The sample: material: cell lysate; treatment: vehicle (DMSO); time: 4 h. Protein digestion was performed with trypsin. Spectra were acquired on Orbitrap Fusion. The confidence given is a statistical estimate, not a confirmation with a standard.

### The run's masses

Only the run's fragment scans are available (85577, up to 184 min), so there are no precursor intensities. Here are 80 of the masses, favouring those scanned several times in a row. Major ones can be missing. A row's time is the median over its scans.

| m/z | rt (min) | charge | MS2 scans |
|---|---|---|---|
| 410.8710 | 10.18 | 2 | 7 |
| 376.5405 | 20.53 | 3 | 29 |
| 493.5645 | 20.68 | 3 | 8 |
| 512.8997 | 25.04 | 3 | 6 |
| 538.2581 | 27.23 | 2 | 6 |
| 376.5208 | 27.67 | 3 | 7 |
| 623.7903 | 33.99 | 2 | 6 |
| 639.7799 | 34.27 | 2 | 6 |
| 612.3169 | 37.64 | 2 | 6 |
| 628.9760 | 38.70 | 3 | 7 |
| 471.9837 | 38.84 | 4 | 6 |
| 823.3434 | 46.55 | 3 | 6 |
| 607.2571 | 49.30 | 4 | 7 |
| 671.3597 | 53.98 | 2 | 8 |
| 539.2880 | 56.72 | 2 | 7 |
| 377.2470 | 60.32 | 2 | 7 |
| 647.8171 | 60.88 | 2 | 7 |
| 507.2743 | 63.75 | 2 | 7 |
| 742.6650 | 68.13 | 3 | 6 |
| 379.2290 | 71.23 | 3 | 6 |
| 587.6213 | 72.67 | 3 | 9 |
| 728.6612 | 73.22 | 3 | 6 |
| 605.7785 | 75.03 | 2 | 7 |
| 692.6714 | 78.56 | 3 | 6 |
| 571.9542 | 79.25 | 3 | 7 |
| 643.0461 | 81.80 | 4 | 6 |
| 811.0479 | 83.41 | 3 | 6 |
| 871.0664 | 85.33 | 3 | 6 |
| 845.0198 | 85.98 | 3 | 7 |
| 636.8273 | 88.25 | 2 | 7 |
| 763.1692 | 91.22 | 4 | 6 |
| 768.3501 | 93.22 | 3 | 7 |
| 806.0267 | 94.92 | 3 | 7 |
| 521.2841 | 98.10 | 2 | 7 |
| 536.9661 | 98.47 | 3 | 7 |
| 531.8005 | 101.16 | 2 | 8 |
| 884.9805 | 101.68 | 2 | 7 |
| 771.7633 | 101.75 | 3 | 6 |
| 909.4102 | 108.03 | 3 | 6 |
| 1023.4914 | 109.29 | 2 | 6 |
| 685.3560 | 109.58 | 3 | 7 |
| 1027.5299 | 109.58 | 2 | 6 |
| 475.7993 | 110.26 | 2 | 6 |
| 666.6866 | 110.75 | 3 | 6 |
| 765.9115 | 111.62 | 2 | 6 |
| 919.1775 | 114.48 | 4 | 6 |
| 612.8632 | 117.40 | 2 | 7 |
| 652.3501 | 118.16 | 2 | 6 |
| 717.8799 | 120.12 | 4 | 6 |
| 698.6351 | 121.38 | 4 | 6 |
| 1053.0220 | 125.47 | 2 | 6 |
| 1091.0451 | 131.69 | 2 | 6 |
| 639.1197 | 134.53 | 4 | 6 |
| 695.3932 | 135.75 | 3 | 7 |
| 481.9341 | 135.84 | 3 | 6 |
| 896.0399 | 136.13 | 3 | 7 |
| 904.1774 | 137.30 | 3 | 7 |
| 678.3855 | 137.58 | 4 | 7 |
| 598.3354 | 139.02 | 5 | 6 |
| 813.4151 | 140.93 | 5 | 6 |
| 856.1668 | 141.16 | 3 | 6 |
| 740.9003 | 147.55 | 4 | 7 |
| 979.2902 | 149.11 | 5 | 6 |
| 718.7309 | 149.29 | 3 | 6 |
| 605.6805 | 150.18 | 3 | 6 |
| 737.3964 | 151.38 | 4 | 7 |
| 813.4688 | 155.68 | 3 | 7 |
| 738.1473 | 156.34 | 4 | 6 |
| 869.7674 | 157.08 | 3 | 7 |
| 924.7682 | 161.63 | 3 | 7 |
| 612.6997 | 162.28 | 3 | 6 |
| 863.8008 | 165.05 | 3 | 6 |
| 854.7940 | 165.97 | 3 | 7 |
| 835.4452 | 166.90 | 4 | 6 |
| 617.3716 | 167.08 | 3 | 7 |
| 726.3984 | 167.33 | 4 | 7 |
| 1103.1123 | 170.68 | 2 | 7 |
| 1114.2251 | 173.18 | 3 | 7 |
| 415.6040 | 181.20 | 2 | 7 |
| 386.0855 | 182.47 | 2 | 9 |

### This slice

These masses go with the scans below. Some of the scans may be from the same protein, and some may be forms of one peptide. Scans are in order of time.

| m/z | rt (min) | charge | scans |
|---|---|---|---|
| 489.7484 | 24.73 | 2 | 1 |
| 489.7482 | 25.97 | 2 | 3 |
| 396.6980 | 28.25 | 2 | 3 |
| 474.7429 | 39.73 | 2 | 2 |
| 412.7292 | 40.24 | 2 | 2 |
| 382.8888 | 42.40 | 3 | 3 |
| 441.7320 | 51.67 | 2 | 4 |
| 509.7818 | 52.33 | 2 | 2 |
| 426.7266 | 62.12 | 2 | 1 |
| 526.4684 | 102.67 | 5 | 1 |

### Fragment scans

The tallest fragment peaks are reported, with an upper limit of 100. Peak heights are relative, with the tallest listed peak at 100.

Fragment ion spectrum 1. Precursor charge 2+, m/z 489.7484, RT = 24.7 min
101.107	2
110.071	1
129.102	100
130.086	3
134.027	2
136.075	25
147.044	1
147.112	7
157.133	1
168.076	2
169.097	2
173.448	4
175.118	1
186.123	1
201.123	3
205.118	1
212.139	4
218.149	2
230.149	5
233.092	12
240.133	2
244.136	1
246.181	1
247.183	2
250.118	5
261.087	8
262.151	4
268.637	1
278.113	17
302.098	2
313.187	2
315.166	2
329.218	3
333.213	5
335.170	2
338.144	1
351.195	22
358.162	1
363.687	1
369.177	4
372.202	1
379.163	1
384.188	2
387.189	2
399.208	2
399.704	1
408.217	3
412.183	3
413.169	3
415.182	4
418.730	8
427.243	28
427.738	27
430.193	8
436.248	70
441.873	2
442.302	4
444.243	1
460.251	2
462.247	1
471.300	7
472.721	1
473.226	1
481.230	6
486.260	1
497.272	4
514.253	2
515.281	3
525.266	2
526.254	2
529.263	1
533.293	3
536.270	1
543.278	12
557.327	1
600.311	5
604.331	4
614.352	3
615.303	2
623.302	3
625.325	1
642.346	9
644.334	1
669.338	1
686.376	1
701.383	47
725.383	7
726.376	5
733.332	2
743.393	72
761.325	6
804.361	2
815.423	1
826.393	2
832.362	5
First choice: YNPAAEK(+58.01)K - moderate
Protein: Pyruvate:ferredoxin oxidoreductase (nifJ, A0A3E2VL12, Enterocloster citroniae), if the peptide is right
Ions assigned: y1-H2O+ (129.102), y6+ (701.383), imm. Y (136.075), y6++ (351.195), b2+ (278.113), b2-NH3+ (261.087), y1+ (147.112), precursor-NH3++ (481.230), y2+ (333.213), a2+ (250.118), internal-PAAE (369.177), y5+ (604.331), y4+ (533.293), y1-NH3+ (130.086), y7++ (408.217), y4-H2O+ (515.281), internal-PAA (240.133), y7-H2O++ (399.208), internal-AEK(+58.01) (387.189), imm. K (101.107), y3-H2O+ (444.243), y7+ (815.423), y7-NH3++ (399.704)

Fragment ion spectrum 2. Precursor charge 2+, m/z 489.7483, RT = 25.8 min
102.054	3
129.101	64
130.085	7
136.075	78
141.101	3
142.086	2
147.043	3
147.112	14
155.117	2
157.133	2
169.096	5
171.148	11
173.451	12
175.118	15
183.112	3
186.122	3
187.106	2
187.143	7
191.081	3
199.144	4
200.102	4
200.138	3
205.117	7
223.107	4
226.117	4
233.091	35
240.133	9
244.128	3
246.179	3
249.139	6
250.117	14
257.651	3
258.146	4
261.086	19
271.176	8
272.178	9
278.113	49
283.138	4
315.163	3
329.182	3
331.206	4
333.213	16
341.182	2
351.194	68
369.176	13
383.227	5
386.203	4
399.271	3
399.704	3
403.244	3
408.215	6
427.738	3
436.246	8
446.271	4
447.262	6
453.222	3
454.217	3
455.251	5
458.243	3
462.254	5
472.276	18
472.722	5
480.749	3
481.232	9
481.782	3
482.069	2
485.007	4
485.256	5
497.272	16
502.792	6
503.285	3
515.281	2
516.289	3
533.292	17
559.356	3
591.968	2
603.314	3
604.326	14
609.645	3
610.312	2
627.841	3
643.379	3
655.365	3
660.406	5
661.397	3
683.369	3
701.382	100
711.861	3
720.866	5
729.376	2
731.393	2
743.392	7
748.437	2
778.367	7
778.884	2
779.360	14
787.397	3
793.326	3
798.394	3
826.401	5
First choice: YNPAAEK(+58.01)K - moderate
Protein: Pyruvate:ferredoxin oxidoreductase (nifJ, A0A3E2VL12, Enterocloster citroniae), if the peptide is right
Ions assigned: y6+ (701.382), imm. Y (136.075), y6++ (351.194), y1-H2O+ (129.101), b2+ (278.113), b2-NH3+ (261.086), y4+ (533.292), y2+ (333.213), y5+ (604.326), a2+ (250.117), y1+ (147.112), internal-PAAE (369.176), internal-PAA (240.133), precursor-NH3++ (481.232), y1-NH3+ (130.085), y7++ (408.215), internal-PA (169.096), y3+ (462.254), internal-NPA (283.138), y4-H2O++ (258.146), y7-NH3+ (798.394), internal-PA-CO (141.101), y6-H2O+ (683.369), imm. E (102.054), y7-NH3++ (399.704), y4-H2O+ (515.281)

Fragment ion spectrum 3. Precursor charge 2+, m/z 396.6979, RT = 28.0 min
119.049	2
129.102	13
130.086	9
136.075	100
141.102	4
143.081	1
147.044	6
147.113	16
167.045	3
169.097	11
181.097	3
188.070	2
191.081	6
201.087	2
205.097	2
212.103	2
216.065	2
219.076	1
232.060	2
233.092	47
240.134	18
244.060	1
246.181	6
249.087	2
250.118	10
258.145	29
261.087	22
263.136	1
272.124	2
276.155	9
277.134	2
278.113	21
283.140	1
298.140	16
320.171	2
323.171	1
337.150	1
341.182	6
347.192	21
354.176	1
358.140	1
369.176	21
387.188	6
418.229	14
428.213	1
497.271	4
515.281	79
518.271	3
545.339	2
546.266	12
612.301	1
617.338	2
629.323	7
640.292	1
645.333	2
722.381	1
First choice: YNPAAEK - very high
Protein: Pyruvate:ferredoxin oxidoreductase (nifJ, A0A3E2VL12, Enterocloster citroniae)
Ions assigned: imm. Y (136.075), y5+ (515.281), y5++ (258.145), b2-NH3+ (261.087), internal-PAAE (369.176), b2+ (278.113), y3+ (347.192), internal-PAA (240.134), y1+ (147.113), y4+ (418.229), y1-H2O+ (129.102), internal-PA (169.097), a2+ (250.118), y2+ (276.155), y1-NH3+ (130.086), y6+ (629.323), internal-PA-CO (141.102), y5-H2O+ (497.271), internal-AE (201.087), internal-NP (212.103), internal-AAE (272.124), internal-NPAA (354.176), y6-NH3+ (612.301), b3-NH3+ (358.140), internal-AA (143.081), internal-NPA (283.140)

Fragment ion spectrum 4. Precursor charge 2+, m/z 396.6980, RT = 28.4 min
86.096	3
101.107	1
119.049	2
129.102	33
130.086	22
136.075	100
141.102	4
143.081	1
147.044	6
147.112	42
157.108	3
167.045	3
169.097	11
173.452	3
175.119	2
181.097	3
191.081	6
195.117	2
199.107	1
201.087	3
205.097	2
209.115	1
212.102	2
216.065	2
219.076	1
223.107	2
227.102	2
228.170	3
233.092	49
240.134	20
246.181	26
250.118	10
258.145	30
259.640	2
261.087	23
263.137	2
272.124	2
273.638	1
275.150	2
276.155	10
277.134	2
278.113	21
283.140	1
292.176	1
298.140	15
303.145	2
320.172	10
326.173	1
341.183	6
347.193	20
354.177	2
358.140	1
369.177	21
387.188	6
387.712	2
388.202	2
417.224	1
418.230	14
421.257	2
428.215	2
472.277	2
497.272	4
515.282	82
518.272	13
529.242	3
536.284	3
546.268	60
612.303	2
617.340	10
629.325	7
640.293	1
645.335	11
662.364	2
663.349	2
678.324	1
The same precursor as scan 3 and at about the same time. Shared peaks include scan 3's b2+, y1+, y2+, y3+, y4+, y5+, y5++ and y6+.
First choice: YNPAAEK - very high
Protein: Pyruvate:ferredoxin oxidoreductase (nifJ, A0A3E2VL12, Enterocloster citroniae)
Ions assigned: imm. Y (136.075), y5+ (515.282), y1+ (147.112), y1-H2O+ (129.102), y5++ (258.145), b2-NH3+ (261.087), y1-NH3+ (130.086), internal-PAAE (369.177), b2+ (278.113), internal-PAA (240.134), y3+ (347.193), y4+ (418.230), internal-PA (169.097), y2+ (276.155), a2+ (250.118), y6+ (629.325), y5-H2O+ (497.272), internal-PA-CO (141.102), internal-AE (201.087), internal-AAE (272.124), internal-NP (212.102), internal-NPAA (354.177), y6-NH3+ (612.303), internal-AA (143.081), b3-NH3+ (358.140), internal-NPA (283.140), imm. K (101.107)

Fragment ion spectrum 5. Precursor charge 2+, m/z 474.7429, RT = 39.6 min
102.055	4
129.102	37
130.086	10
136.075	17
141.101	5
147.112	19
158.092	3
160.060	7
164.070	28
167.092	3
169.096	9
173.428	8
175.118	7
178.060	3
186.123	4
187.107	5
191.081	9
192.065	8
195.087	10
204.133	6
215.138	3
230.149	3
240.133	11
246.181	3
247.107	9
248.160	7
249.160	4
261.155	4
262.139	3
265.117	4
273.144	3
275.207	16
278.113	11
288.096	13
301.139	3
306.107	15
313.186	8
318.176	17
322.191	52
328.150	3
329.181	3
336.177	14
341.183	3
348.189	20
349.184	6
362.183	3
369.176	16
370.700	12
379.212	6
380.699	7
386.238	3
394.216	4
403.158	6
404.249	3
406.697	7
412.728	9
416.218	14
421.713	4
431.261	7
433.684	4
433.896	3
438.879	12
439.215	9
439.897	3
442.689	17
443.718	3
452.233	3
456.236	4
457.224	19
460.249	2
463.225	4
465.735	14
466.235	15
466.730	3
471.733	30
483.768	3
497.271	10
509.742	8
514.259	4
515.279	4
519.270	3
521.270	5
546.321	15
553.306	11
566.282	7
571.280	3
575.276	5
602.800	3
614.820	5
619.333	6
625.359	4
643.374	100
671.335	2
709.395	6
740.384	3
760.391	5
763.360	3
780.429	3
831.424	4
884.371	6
First choice: (+27.99)-YNPAAEKK - high
Protein: Pyruvate:ferredoxin oxidoreductase (nifJ, A0A3E2VL12, Enterocloster citroniae)
Ions assigned: y6+ (643.374), y6++ (322.191), y1-H2O+ (129.102), a1+ (164.070), y1+ (147.112), imm. Y (136.075), y2+ (275.207), internal-PAAE (369.176), b2+ (306.107), y5+ (546.321), precursor-H2O++ 13C (466.235), precursor-H2O++ (465.735), b2-H2O+ (288.096), y7-NH3++ (370.700), a2+ (278.113), internal-PAA (240.133), y1-NH3+ (130.086), internal-PAAEK (497.271), internal-PA (169.096), b1+ (192.065), y6-H2O++ (313.186), b3+ (403.158), y7++ (379.212), internal-PA-CO (141.101), imm. E (102.055), y6-H2O+ (625.359), y3-H2O+ (386.238), y3+ (404.249), y7-NH3+ (740.384), internal-AEK (329.181)

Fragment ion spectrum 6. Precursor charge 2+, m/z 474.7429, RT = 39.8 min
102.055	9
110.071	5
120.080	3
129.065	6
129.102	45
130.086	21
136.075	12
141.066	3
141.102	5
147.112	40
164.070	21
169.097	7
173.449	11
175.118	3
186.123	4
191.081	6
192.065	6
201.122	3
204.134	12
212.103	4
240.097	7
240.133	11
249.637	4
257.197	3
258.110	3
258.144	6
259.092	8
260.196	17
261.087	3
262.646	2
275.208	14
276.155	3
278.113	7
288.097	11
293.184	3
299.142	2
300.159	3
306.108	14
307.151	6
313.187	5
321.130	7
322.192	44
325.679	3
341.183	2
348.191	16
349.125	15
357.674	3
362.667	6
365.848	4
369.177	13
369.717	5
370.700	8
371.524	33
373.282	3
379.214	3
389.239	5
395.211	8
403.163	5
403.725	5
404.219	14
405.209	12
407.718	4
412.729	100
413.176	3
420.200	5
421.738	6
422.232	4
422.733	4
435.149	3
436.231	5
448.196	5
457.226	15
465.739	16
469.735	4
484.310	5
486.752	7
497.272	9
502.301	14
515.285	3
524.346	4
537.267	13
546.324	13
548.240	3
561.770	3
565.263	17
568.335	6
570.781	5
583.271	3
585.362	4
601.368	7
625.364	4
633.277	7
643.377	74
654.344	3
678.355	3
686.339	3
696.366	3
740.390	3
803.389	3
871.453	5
The same precursor as scan 5 and at about the same time. Recurring here: scan 5's b2+, b3+, y1+, y2+, y5+, y6+, y6++ and y7++.
First choice: (+27.99)-YNPAAEKK - high
Protein: Pyruvate:ferredoxin oxidoreductase (nifJ, A0A3E2VL12, Enterocloster citroniae)
Ions assigned: y6+ (643.377), y1-H2O+ (129.102), y6++ (322.192), y1+ (147.112), a1+ (164.070), y1-NH3+ (130.086), precursor-H2O++ (465.739), y2+ (275.208), b2+ (306.108), internal-PAAE (369.177), y5+ (546.324), imm. Y (136.075), internal-PAA (240.133), b2-H2O+ (288.097), internal-PAAEK (497.272), imm. E (102.055), y7-NH3++ (370.700), a2+ (278.113), b1+ (192.065), b3+ (403.163), y6-H2O++ (313.187), y6-H2O+ (625.364), y7++ (379.214), y2-H2O+ (257.197), y7-NH3+ (740.390)

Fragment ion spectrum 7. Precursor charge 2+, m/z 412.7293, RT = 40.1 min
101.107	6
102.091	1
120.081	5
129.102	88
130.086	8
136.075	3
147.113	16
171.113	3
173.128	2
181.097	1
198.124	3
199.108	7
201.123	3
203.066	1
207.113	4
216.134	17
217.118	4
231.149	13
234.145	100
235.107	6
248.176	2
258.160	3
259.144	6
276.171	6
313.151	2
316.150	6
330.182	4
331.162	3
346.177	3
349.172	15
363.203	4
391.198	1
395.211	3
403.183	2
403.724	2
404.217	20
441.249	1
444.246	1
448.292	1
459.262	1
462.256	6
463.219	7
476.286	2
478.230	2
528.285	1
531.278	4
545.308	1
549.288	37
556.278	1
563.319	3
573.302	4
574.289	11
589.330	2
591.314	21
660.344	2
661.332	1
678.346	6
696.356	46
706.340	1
First choice: KFSLDSK - very high
Protein: Pyruvate:ferredoxin oxidoreductase (nifJ, A0A3E2VL12, Enterocloster citroniae)
Ions assigned: y2+ (234.145), y1-H2O+ (129.102), y6+ (696.356), y5+ (549.288), b5+ (591.314), precursor-NH3++ (404.217), y2-H2O+ (216.134), y1+ (147.113), y3+ (349.172), b5-NH3+ (574.289), y1-NH3+ (130.086), internal-FSLD (463.219), b6+ (678.346), y4+ (462.256), b2+ (276.171), internal-FS (235.107), internal-SLD (316.150), a1+ (101.107), b2-NH3+ (259.144), imm. F (120.081), b5-H2O+ (573.302), y2-NH3+ (217.118), b3+ (363.203), internal-FS-CO (207.113), y5-H2O+ (531.278), internal-SL (201.123), a5+ (563.319), b2-H2O+ (258.160), y3-H2O+ (331.162), b3-NH3+ (346.177), internal-SLDS (403.183), precursor-H2O++ (403.724), internal-SL-CO (173.128), a2+ (248.176), b4+ (476.286), internal-DS (203.066), b4-NH3+ (459.262), a4+ (448.292), y4-H2O+ (444.246)

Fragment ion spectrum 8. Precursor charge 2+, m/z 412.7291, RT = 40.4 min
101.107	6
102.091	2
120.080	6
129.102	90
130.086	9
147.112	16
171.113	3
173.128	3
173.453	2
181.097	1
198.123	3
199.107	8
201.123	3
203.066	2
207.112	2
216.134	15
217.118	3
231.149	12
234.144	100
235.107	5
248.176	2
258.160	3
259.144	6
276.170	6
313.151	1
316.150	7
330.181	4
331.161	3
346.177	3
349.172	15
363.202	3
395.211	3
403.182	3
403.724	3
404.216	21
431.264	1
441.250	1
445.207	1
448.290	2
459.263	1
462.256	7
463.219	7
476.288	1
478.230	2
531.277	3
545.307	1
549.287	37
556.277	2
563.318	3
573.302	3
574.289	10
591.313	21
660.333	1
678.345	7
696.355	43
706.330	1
Same precursor as scan 7 and at about the same time. The peaks in common include that scan's b5+, b6+, y1+, y2+, y3+, y4+, y5+ and y6+.
First choice: KFSLDSK - very high
Protein: Pyruvate:ferredoxin oxidoreductase (nifJ, A0A3E2VL12, Enterocloster citroniae)
Ions assigned: y2+ (234.144), y1-H2O+ (129.102), y6+ (696.355), y5+ (549.287), b5+ (591.313), precursor-NH3++ (404.216), y1+ (147.112), y2-H2O+ (216.134), y3+ (349.172), b5-NH3+ (574.289), y1-NH3+ (130.086), internal-SLD (316.150), internal-FSLD (463.219), b6+ (678.345), y4+ (462.256), b2+ (276.170), imm. F (120.080), a1+ (101.107), b2-NH3+ (259.144), internal-FS (235.107), b5-H2O+ (573.302), b2-H2O+ (258.160), b3+ (363.202), y2-NH3+ (217.118), b3-NH3+ (346.177), y5-H2O+ (531.277), y3-H2O+ (331.161), internal-SL (201.123), a5+ (563.318), precursor-H2O++ (403.724), internal-SL-CO (173.128), internal-SLDS (403.182), internal-FS-CO (207.112), a2+ (248.176), internal-DS (203.066), a4+ (448.290), b4-NH3+ (459.263), b6-H2O+ (660.333), b4+ (476.288)

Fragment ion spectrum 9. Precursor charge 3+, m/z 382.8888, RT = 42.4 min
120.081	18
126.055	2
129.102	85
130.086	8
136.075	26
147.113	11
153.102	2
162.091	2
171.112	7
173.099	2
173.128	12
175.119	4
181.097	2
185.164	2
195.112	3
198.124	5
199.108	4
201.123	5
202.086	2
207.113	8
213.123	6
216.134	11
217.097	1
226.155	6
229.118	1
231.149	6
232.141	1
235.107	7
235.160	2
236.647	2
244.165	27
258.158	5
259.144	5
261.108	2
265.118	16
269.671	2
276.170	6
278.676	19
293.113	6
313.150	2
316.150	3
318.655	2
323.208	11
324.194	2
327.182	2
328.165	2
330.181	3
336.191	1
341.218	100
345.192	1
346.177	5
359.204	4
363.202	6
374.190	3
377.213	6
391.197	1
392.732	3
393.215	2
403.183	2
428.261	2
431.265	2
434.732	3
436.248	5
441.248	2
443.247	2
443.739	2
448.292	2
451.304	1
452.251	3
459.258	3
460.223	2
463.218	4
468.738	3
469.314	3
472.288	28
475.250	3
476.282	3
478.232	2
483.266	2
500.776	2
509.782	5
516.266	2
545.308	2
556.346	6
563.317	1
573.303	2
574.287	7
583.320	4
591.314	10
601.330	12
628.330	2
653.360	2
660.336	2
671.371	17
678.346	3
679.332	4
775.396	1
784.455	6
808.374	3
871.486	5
Relative to scan 7, this peptide measures about 322.20 Da heavier. The peaks in common include that scan's b2+, b3+, b4+, b5+, b6+ and y1+. Shifted by that mass: scan 7's y2+ to 556.346 (y5+ here), y3+ to 671.371 (y6+ here), y4+ to 784.455 (y7+ here), y5+ to 871.486 (y8+ here).
First choice: KFSLDSKPPK - very high
Protein: Pyruvate:ferredoxin oxidoreductase (nifJ, A0A3E2VL12, Enterocloster citroniae)
Ions assigned: y3+ (341.218), y1-H2O+ (129.102), y2+ (244.165), y5++ (278.676), imm. F (120.081), y6+ (671.371), internal-SL-CO (173.128), y3-H2O+ (323.208), y1+ (147.113), internal-SK (216.134), b5+ (591.314), internal-FS-CO (207.113), y1-NH3+ (130.086), internal-FS (235.107), b5-NH3+ (574.287), y3++ (171.112), y2-H2O+ (226.155), b2+ (276.170), b3+ (363.202), y7+ (784.455), precursor-NH3+++ (377.213), y5+ (556.346), b2-H2O+ (258.158), y8++ (436.248), b2-NH3+ (259.144), b3-NH3+ (346.177), y9++ (509.782), internal-SK-H2O (198.124), internal-SL (201.123), y8+ (871.486), internal-FSLD (463.218), y4+ (469.314), b4+ (476.282), y7++ (392.732), internal-PP (195.112), b4-NH3+ (459.258), internal-SLD (316.150), b8++ (452.251), b6+ (678.346), b5-H2O+ (573.303), b6-H2O+ (660.336), a4+ (448.292), y3-NH3+ (324.194), b9++ (500.776), b8-H2O++ (443.247), b3-H2O++ (173.099), internal-SLDS (403.183), y4++ (235.160), b8-NH3++ (443.739), y6-H2O+ (653.360), y5-H2O++ (269.671), y6-H2O++ (327.182), a5+ (563.317), y4-H2O+ (451.304), internal-FS-H2O (217.097), b3-H2O+ (345.192), internal-LD (229.118), y6++ (336.191)

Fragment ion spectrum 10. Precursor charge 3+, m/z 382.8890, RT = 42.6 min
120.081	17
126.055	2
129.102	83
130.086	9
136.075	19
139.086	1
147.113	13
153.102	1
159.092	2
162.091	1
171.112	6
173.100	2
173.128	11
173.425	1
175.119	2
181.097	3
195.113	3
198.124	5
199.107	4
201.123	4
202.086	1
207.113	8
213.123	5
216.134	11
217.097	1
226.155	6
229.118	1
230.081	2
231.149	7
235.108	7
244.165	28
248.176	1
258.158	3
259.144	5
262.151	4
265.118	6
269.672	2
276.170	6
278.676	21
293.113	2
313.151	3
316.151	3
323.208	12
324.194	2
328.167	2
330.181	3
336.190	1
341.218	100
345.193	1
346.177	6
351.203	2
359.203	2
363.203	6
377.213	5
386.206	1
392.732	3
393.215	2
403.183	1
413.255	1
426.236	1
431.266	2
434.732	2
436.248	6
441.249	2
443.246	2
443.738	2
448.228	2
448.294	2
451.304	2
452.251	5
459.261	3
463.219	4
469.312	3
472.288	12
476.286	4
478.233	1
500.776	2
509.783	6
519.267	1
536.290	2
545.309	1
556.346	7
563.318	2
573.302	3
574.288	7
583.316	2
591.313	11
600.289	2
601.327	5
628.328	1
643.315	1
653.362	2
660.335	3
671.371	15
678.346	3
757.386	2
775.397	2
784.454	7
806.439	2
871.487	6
The same precursor as scan 9 and at about the same time. Recurring here: that scan's y5++, y6+, y6++, y7+, y7++, y8+, y8++ and y9++.
First choice: KFSLDSKPPK - very high
Protein: Pyruvate:ferredoxin oxidoreductase (nifJ, A0A3E2VL12, Enterocloster citroniae)
Ions assigned: y3+ (341.218), y1-H2O+ (129.102), y2+ (244.165), y5++ (278.676), imm. F (120.081), y6+ (671.371), y1+ (147.113), y3-H2O+ (323.208), internal-SL-CO (173.128), internal-SK (216.134), b5+ (591.313), y1-NH3+ (130.086), internal-FS-CO (207.113), b5-NH3+ (574.288), internal-FS (235.108), y7+ (784.454), y5+ (556.346), y2-H2O+ (226.155), y3++ (171.112), y9++ (509.783), b3+ (363.203), y8++ (436.248), b2+ (276.170), b3-NH3+ (346.177), y8+ (871.487), precursor-NH3+++ (377.213), internal-SK-H2O (198.124), b8++ (452.251), b2-NH3+ (259.144), internal-SL (201.123), b4+ (476.286), internal-FSLD (463.219), b2-H2O+ (258.158), internal-PP (195.113), internal-SLD (316.151), b6+ (678.346), y4+ (469.312), b5-H2O+ (573.302), y7++ (392.732), b6-H2O+ (660.335), b4-NH3+ (459.261), b8-NH3++ (443.738), b8-H2O++ (443.246), b3-H2O++ (173.100), y6-H2O+ (653.362), y3-NH3+ (324.194), b7+ (806.439), a4+ (448.294), b9++ (500.776), a5+ (563.318), y5-H2O++ (269.672), y4-H2O+ (451.304), a2+ (248.176), internal-SLDS (403.183), internal-FS-H2O (217.097), internal-LD (229.118), b3-H2O+ (345.193), y6++ (336.190)

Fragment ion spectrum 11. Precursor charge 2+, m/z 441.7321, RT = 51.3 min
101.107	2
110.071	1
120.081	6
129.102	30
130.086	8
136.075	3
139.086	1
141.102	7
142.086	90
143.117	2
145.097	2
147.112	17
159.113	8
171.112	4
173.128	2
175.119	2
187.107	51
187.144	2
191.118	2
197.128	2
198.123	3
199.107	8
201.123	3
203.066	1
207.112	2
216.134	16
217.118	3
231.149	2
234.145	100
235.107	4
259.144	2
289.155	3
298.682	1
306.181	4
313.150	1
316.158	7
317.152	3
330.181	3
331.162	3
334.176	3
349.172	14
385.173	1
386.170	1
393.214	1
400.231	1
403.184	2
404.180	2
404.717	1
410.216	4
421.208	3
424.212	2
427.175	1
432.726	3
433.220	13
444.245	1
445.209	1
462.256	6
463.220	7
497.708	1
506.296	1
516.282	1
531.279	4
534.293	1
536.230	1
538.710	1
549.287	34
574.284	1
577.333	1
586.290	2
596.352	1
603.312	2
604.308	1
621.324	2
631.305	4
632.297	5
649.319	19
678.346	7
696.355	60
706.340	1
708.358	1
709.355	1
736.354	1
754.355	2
Against scan 7, this peptide measures about 58.01 Da heavier. The peaks in common include that scan's y1+, y2+, y3+, y4+, y5+ and y6+. Moved by the same mass: that scan's b2+ to 334.176, b3+ to 421.208, b4+ to 534.293, b5+ to 649.319, b6+ to 736.354.
First choice: K(+58.01)FSLDSK - moderate
Protein: Pyruvate:ferredoxin oxidoreductase (nifJ, A0A3E2VL12, Enterocloster citroniae), if the peptide is right
Ions assigned: y2+ (234.145), y6+ (696.355), y5+ (549.287), y1-H2O+ (129.102), b5+ (649.319), y1+ (147.112), y2-H2O+ (216.134), y3+ (349.172), precursor-NH3++ (433.220), y1-NH3+ (130.086), a1+ (159.113), b5-H2O++ (316.158), internal-FSLD (463.220), y6-H2O+ (678.346), imm. F (120.081), y4+ (462.256), b5-NH3+ (632.297), internal-FS (235.107), y5-H2O+ (531.279), b5-H2O+ (631.305), a2+ (306.181), precursor-H2O++ (432.726), y2-NH3+ (217.118), b2-NH3+ (317.152), b2+ (334.176), internal-SL (201.123), b3+ (421.208), y3-H2O+ (331.162), internal-SLDS (403.184), a5+ (621.324), imm. K (101.107), b3-NH3+ (404.180), internal-FS-CO (207.112), internal-SL-CO (173.128), b6+ (736.354), b4+ (534.293), a4+ (506.296), internal-DS (203.066), a6+ (708.358), y4-H2O+ (444.245), a3+ (393.214), b4-H2O+ (516.282)

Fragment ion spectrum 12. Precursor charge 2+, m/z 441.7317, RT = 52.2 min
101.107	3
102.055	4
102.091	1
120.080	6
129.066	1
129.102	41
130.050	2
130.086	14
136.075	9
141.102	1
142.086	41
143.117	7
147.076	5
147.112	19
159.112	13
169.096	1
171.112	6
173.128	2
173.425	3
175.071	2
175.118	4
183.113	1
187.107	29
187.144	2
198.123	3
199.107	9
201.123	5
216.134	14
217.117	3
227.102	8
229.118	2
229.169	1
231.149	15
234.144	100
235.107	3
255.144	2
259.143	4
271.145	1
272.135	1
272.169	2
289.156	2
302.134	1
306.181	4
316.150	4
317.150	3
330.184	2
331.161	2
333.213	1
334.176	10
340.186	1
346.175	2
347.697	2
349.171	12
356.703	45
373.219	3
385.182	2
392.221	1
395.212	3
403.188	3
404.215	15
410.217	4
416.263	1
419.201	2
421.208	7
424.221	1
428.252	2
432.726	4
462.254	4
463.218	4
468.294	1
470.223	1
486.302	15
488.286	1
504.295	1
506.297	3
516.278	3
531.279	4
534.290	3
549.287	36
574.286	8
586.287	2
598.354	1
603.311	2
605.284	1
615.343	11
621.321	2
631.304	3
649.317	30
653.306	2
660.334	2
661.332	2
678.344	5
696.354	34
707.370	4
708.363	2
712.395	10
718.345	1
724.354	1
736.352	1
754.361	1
Against scan 7, the neutral mass is about 58.00 Da heavier. The peaks in common include that scan's y1+, y2+, y3+, y4+, y5+ and y6+. Moved by the same mass: that scan's b2+ to 334.176, b3+ to 421.208, b4+ to 534.290, b5+ to 649.317, b6+ to 736.352.
First choice: K(+58.01)FSLDSK - moderate
Protein: Pyruvate:ferredoxin oxidoreductase (nifJ, A0A3E2VL12, Enterocloster citroniae), if the peptide is right
Ions assigned: y2+ (234.144), y1-H2O+ (129.102), y5+ (549.287), y6+ (696.354), b5+ (649.317), y1+ (147.112), y1-NH3+ (130.086), y2-H2O+ (216.134), a1+ (159.112), y3+ (349.171), b2+ (334.176), b3+ (421.208), imm. F (120.080), y6-H2O+ (678.344), internal-SL (201.123), y4+ (462.254), precursor-H2O++ (432.726), a2+ (306.181), internal-SLD (316.150), y5-H2O+ (531.279), internal-FSLD (463.218), b2-NH3+ (317.150), a4+ (506.297), b4-H2O+ (516.278), b5-H2O+ (631.304), b4+ (534.290), imm. K (101.107), internal-FS (235.107), y2-NH3+ (217.117), y3-H2O+ (331.161), internal-SL-CO (173.128), a5+ (621.321), internal-LD (229.118), b6-H2O+ (718.345), b6+ (736.352), internal-SL-H2O (183.113)

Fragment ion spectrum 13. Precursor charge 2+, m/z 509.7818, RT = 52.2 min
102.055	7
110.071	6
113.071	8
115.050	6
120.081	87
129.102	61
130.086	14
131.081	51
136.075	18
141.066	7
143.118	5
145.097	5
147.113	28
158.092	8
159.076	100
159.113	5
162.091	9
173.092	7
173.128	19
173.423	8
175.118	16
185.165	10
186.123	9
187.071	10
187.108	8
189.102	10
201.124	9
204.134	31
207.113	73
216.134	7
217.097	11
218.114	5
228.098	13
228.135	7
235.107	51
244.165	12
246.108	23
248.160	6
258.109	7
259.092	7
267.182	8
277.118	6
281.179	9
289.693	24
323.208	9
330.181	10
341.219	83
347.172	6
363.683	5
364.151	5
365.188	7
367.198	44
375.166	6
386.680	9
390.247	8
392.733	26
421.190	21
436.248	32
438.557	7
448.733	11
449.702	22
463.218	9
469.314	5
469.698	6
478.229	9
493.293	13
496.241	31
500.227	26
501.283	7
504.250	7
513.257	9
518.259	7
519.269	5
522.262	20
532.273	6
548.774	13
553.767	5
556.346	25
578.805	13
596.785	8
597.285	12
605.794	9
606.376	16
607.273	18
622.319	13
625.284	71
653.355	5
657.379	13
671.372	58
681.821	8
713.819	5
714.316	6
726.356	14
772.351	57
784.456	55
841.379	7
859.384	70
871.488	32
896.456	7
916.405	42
Against scan 9, this peptide measures about 128.10 Da lighter. Shared peaks include that scan's y3+, y4+, y5+, y6+, y7+, y7++, y8+ and y8++. Moved by the same mass: scan 9's b3+ to 235.107 (b2+ here), b5+ to 463.218 (b4+ here).
First choice: FSLDSKPPK - very high
Protein: Pyruvate:ferredoxin oxidoreductase (nifJ, A0A3E2VL12, Enterocloster citroniae)
Ions assigned: imm. F (120.081), y3+ (341.219), a2+ (207.113), y1-H2O+ (129.102), y6+ (671.372), y7+ (784.456), b2+ (235.107), y8+ (871.488), y8++ (436.248), y1+ (147.113), y7++ (392.733), y5+ (556.346), y1-NH3+ (130.086), y2+ (244.165), b2-H2O+ (217.097), b3-H2O+ (330.181), y3-H2O+ (323.208), b4+ (463.218), y6-H2O+ (653.355), y4+ (469.314)
Another precursor seems to contribute: TGSFEEYGK/2 at m/z 509.23, with b2+ (159.076), y2+ (204.134), b3+ (246.108), y3+ (367.198), y4+ (496.241), y5+ (625.284), y6+ (772.351), y7+ (859.384), y8+ (916.405)

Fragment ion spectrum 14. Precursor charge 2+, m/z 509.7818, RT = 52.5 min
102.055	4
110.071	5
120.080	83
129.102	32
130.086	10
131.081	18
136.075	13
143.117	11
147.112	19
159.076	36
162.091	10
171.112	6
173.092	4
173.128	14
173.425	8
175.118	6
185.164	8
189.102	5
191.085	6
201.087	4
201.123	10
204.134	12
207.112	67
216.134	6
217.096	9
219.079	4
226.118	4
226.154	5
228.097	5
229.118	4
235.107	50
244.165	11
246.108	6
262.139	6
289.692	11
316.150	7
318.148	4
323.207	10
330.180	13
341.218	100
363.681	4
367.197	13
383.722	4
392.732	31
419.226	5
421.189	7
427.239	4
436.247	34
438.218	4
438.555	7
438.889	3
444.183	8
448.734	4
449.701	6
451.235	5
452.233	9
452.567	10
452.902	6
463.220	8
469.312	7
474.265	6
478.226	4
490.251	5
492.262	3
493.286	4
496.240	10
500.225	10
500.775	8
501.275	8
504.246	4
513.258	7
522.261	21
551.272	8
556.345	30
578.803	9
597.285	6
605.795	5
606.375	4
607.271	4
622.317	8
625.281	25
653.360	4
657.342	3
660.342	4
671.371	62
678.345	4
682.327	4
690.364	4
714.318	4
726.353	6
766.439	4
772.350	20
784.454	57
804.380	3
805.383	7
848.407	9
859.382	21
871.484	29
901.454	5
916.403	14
Same precursor as scan 13 and at about the same time. The peaks in common include scan 13's y3+, y4+, y5+, y6+, y7+, y7++, y8+ and y8++.
First choice: FSLDSKPPK - very high
Protein: Pyruvate:ferredoxin oxidoreductase (nifJ, A0A3E2VL12, Enterocloster citroniae)
Ions assigned: y3+ (341.218), imm. F (120.080), a2+ (207.112), y6+ (671.371), y7+ (784.454), b2+ (235.107), y8++ (436.247), y1-H2O+ (129.102), y7++ (392.732), y5+ (556.345), y8+ (871.484), y1+ (147.112), internal-SL-CO (173.128), b3-H2O+ (330.180), y2+ (244.165), internal-SL (201.123), y1-NH3+ (130.086), y3-H2O+ (323.207), b2-H2O+ (217.096), precursor-H2O++ 13C (501.275), b4+ (463.220), precursor-H2O++ (500.775), y4+ (469.312), internal-SLD (316.150), internal-SK (216.134), y2-H2O+ (226.154), y8-H2O++ (427.239), internal-LD (229.118), y6-H2O+ (653.360), y7-H2O++ (383.722), b6+ (678.345), y7-H2O+ (766.439)
Another precursor seems to contribute: TGSFEEYGK/2 at m/z 509.23, with b2+ (159.076), y2+ (204.134), b3+ (246.108), y3+ (367.197), y4+ (496.240), y5+ (625.281), y6+ (772.350), y7+ (859.382), y8+ (916.403)

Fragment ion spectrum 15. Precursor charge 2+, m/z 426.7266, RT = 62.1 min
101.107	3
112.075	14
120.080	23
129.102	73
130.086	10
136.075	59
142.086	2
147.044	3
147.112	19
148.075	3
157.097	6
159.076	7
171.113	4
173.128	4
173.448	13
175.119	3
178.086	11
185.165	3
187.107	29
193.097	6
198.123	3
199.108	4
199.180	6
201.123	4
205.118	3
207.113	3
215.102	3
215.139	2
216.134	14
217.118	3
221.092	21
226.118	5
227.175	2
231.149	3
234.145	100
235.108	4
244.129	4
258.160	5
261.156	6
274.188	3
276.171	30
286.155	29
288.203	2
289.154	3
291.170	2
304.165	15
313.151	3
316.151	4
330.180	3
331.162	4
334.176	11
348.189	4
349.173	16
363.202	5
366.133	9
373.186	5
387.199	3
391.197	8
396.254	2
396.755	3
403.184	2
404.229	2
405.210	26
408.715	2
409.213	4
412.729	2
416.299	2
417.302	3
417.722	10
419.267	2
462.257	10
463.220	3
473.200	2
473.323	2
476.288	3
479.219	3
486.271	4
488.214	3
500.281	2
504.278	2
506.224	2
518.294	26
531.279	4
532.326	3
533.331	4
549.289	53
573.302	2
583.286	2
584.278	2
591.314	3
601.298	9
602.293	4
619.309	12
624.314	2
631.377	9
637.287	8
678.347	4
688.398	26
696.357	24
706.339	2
Compared with scan 7, this peptide measures about 27.99 Da heavier. Shared peaks include scan 7's y1+, y2+, y3+, y4+, y5+ and y6+. Moved by the same mass: that scan's b2+ to 304.165, b3+ to 391.197, b4+ to 504.278, b5+ to 619.309, b6+ to 706.339.
First choice: (+27.99)-KFSLDSK - high
Protein: Pyruvate:ferredoxin oxidoreductase (nifJ, A0A3E2VL12, Enterocloster citroniae)
Ions assigned: y2+ (234.145), a1+ (129.102), y5+ (549.289), a2+ (276.171), b2-H2O+ (286.155), y6+ (696.357), imm. F (120.080), y1+ (147.112), y3+ (349.173), b2+ (304.165), y2-H2O+ (216.134), b5+ (619.309), y1-NH3+ (130.086), y4+ (462.257), precursor-H2O++ (417.722), b5-H2O+ (601.298), b3+ (391.197), b1+ (157.097), b3-H2O+ (373.186), a3+ (363.202), internal-SLD (316.151), internal-SL (201.123), internal-FSL (348.189), b4-NH3++ (244.129), internal-SL-CO (173.128), y5-H2O+ (531.279), y3-H2O+ (331.162), internal-FS (235.108), y6-H2O+ (678.347), b4-H2O+ (486.271), internal-FS-CO (207.113), internal-FSLD (463.220), internal-FSL-H2O (330.180), a4+ (476.288), a5+ (591.314), imm. K (101.107), y2-NH3+ (217.118), b4+ (504.278), internal-SLDS (403.184), b6+ (706.339)

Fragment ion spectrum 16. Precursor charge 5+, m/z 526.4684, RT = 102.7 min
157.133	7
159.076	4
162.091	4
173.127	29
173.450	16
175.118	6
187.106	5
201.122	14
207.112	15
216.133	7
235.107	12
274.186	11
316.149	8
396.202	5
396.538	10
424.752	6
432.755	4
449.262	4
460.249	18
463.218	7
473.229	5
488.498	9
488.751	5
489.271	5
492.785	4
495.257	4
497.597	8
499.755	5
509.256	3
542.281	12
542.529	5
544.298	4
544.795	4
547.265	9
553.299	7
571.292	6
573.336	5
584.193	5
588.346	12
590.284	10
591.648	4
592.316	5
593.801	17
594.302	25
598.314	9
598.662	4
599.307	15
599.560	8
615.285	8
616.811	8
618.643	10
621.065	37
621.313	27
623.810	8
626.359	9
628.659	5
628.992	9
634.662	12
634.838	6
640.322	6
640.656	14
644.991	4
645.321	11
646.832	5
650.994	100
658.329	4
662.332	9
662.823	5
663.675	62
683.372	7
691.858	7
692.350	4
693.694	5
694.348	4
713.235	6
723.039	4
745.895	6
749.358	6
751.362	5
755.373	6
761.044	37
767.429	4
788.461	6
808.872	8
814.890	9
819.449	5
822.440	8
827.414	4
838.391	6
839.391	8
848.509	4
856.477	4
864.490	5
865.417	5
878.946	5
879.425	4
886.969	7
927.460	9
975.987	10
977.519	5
First choice: FSLDSKPPKMDNYQEFLKGEVR - very high
Protein: Pyruvate:ferredoxin oxidoreductase (nifJ, A0A3E2VL12, Enterocloster citroniae)
Ions assigned: y16+++ (650.994), y19+++ (761.044), y4+ (460.249), a2+ (207.112), b2+ (235.107), y5+ (588.346), y2+ (274.186), y16++ (975.987), y15+++ (618.643), y13++ (814.890), y15++ (927.460), b11++ (623.810), internal-SLD (316.149), y11++ (691.858), b4+ (463.218), y9++ (553.299), y12++ (749.358), y1+ (175.118), y10++ (634.838), y7++ (424.752), y14++ (878.946), y17+++ (693.694), y8++ (489.271), y9-NH3++ (544.795), y9-H2O++ (544.298)

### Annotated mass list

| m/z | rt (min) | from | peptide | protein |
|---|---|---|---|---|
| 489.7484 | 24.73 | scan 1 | YNPAAEK(+58.01)K (uncertain) | nifJ, if the peptide is right |
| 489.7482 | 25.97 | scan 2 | YNPAAEK(+58.01)K (uncertain) | nifJ, if the peptide is right |
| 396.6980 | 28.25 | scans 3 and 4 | YNPAAEK | nifJ |
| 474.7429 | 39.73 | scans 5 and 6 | (+27.99)-YNPAAEKK | nifJ |
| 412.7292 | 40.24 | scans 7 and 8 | KFSLDSK | nifJ |
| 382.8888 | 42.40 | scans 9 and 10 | KFSLDSKPPK | nifJ |
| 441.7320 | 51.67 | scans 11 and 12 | K(+58.01)FSLDSK (uncertain) | nifJ, if the peptide is right |
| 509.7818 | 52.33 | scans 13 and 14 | FSLDSKPPK | nifJ |
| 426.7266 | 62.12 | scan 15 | (+27.99)-KFSLDSK | nifJ |
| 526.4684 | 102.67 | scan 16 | FSLDSKPPKMDNYQEFLKGEVR | nifJ |

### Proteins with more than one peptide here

- Scans 3, 4, 5, 6, 7, 8, 9, 10, 13, 14, 15 and 16: 6 peptides of Pyruvate:ferredoxin oxidoreductase (nifJ, A0A3E2VL12, Enterocloster citroniae). These scans cover residues 1109-1138 of its 1178 residues. Scans 1, 2, 11 and 12 may belong here too.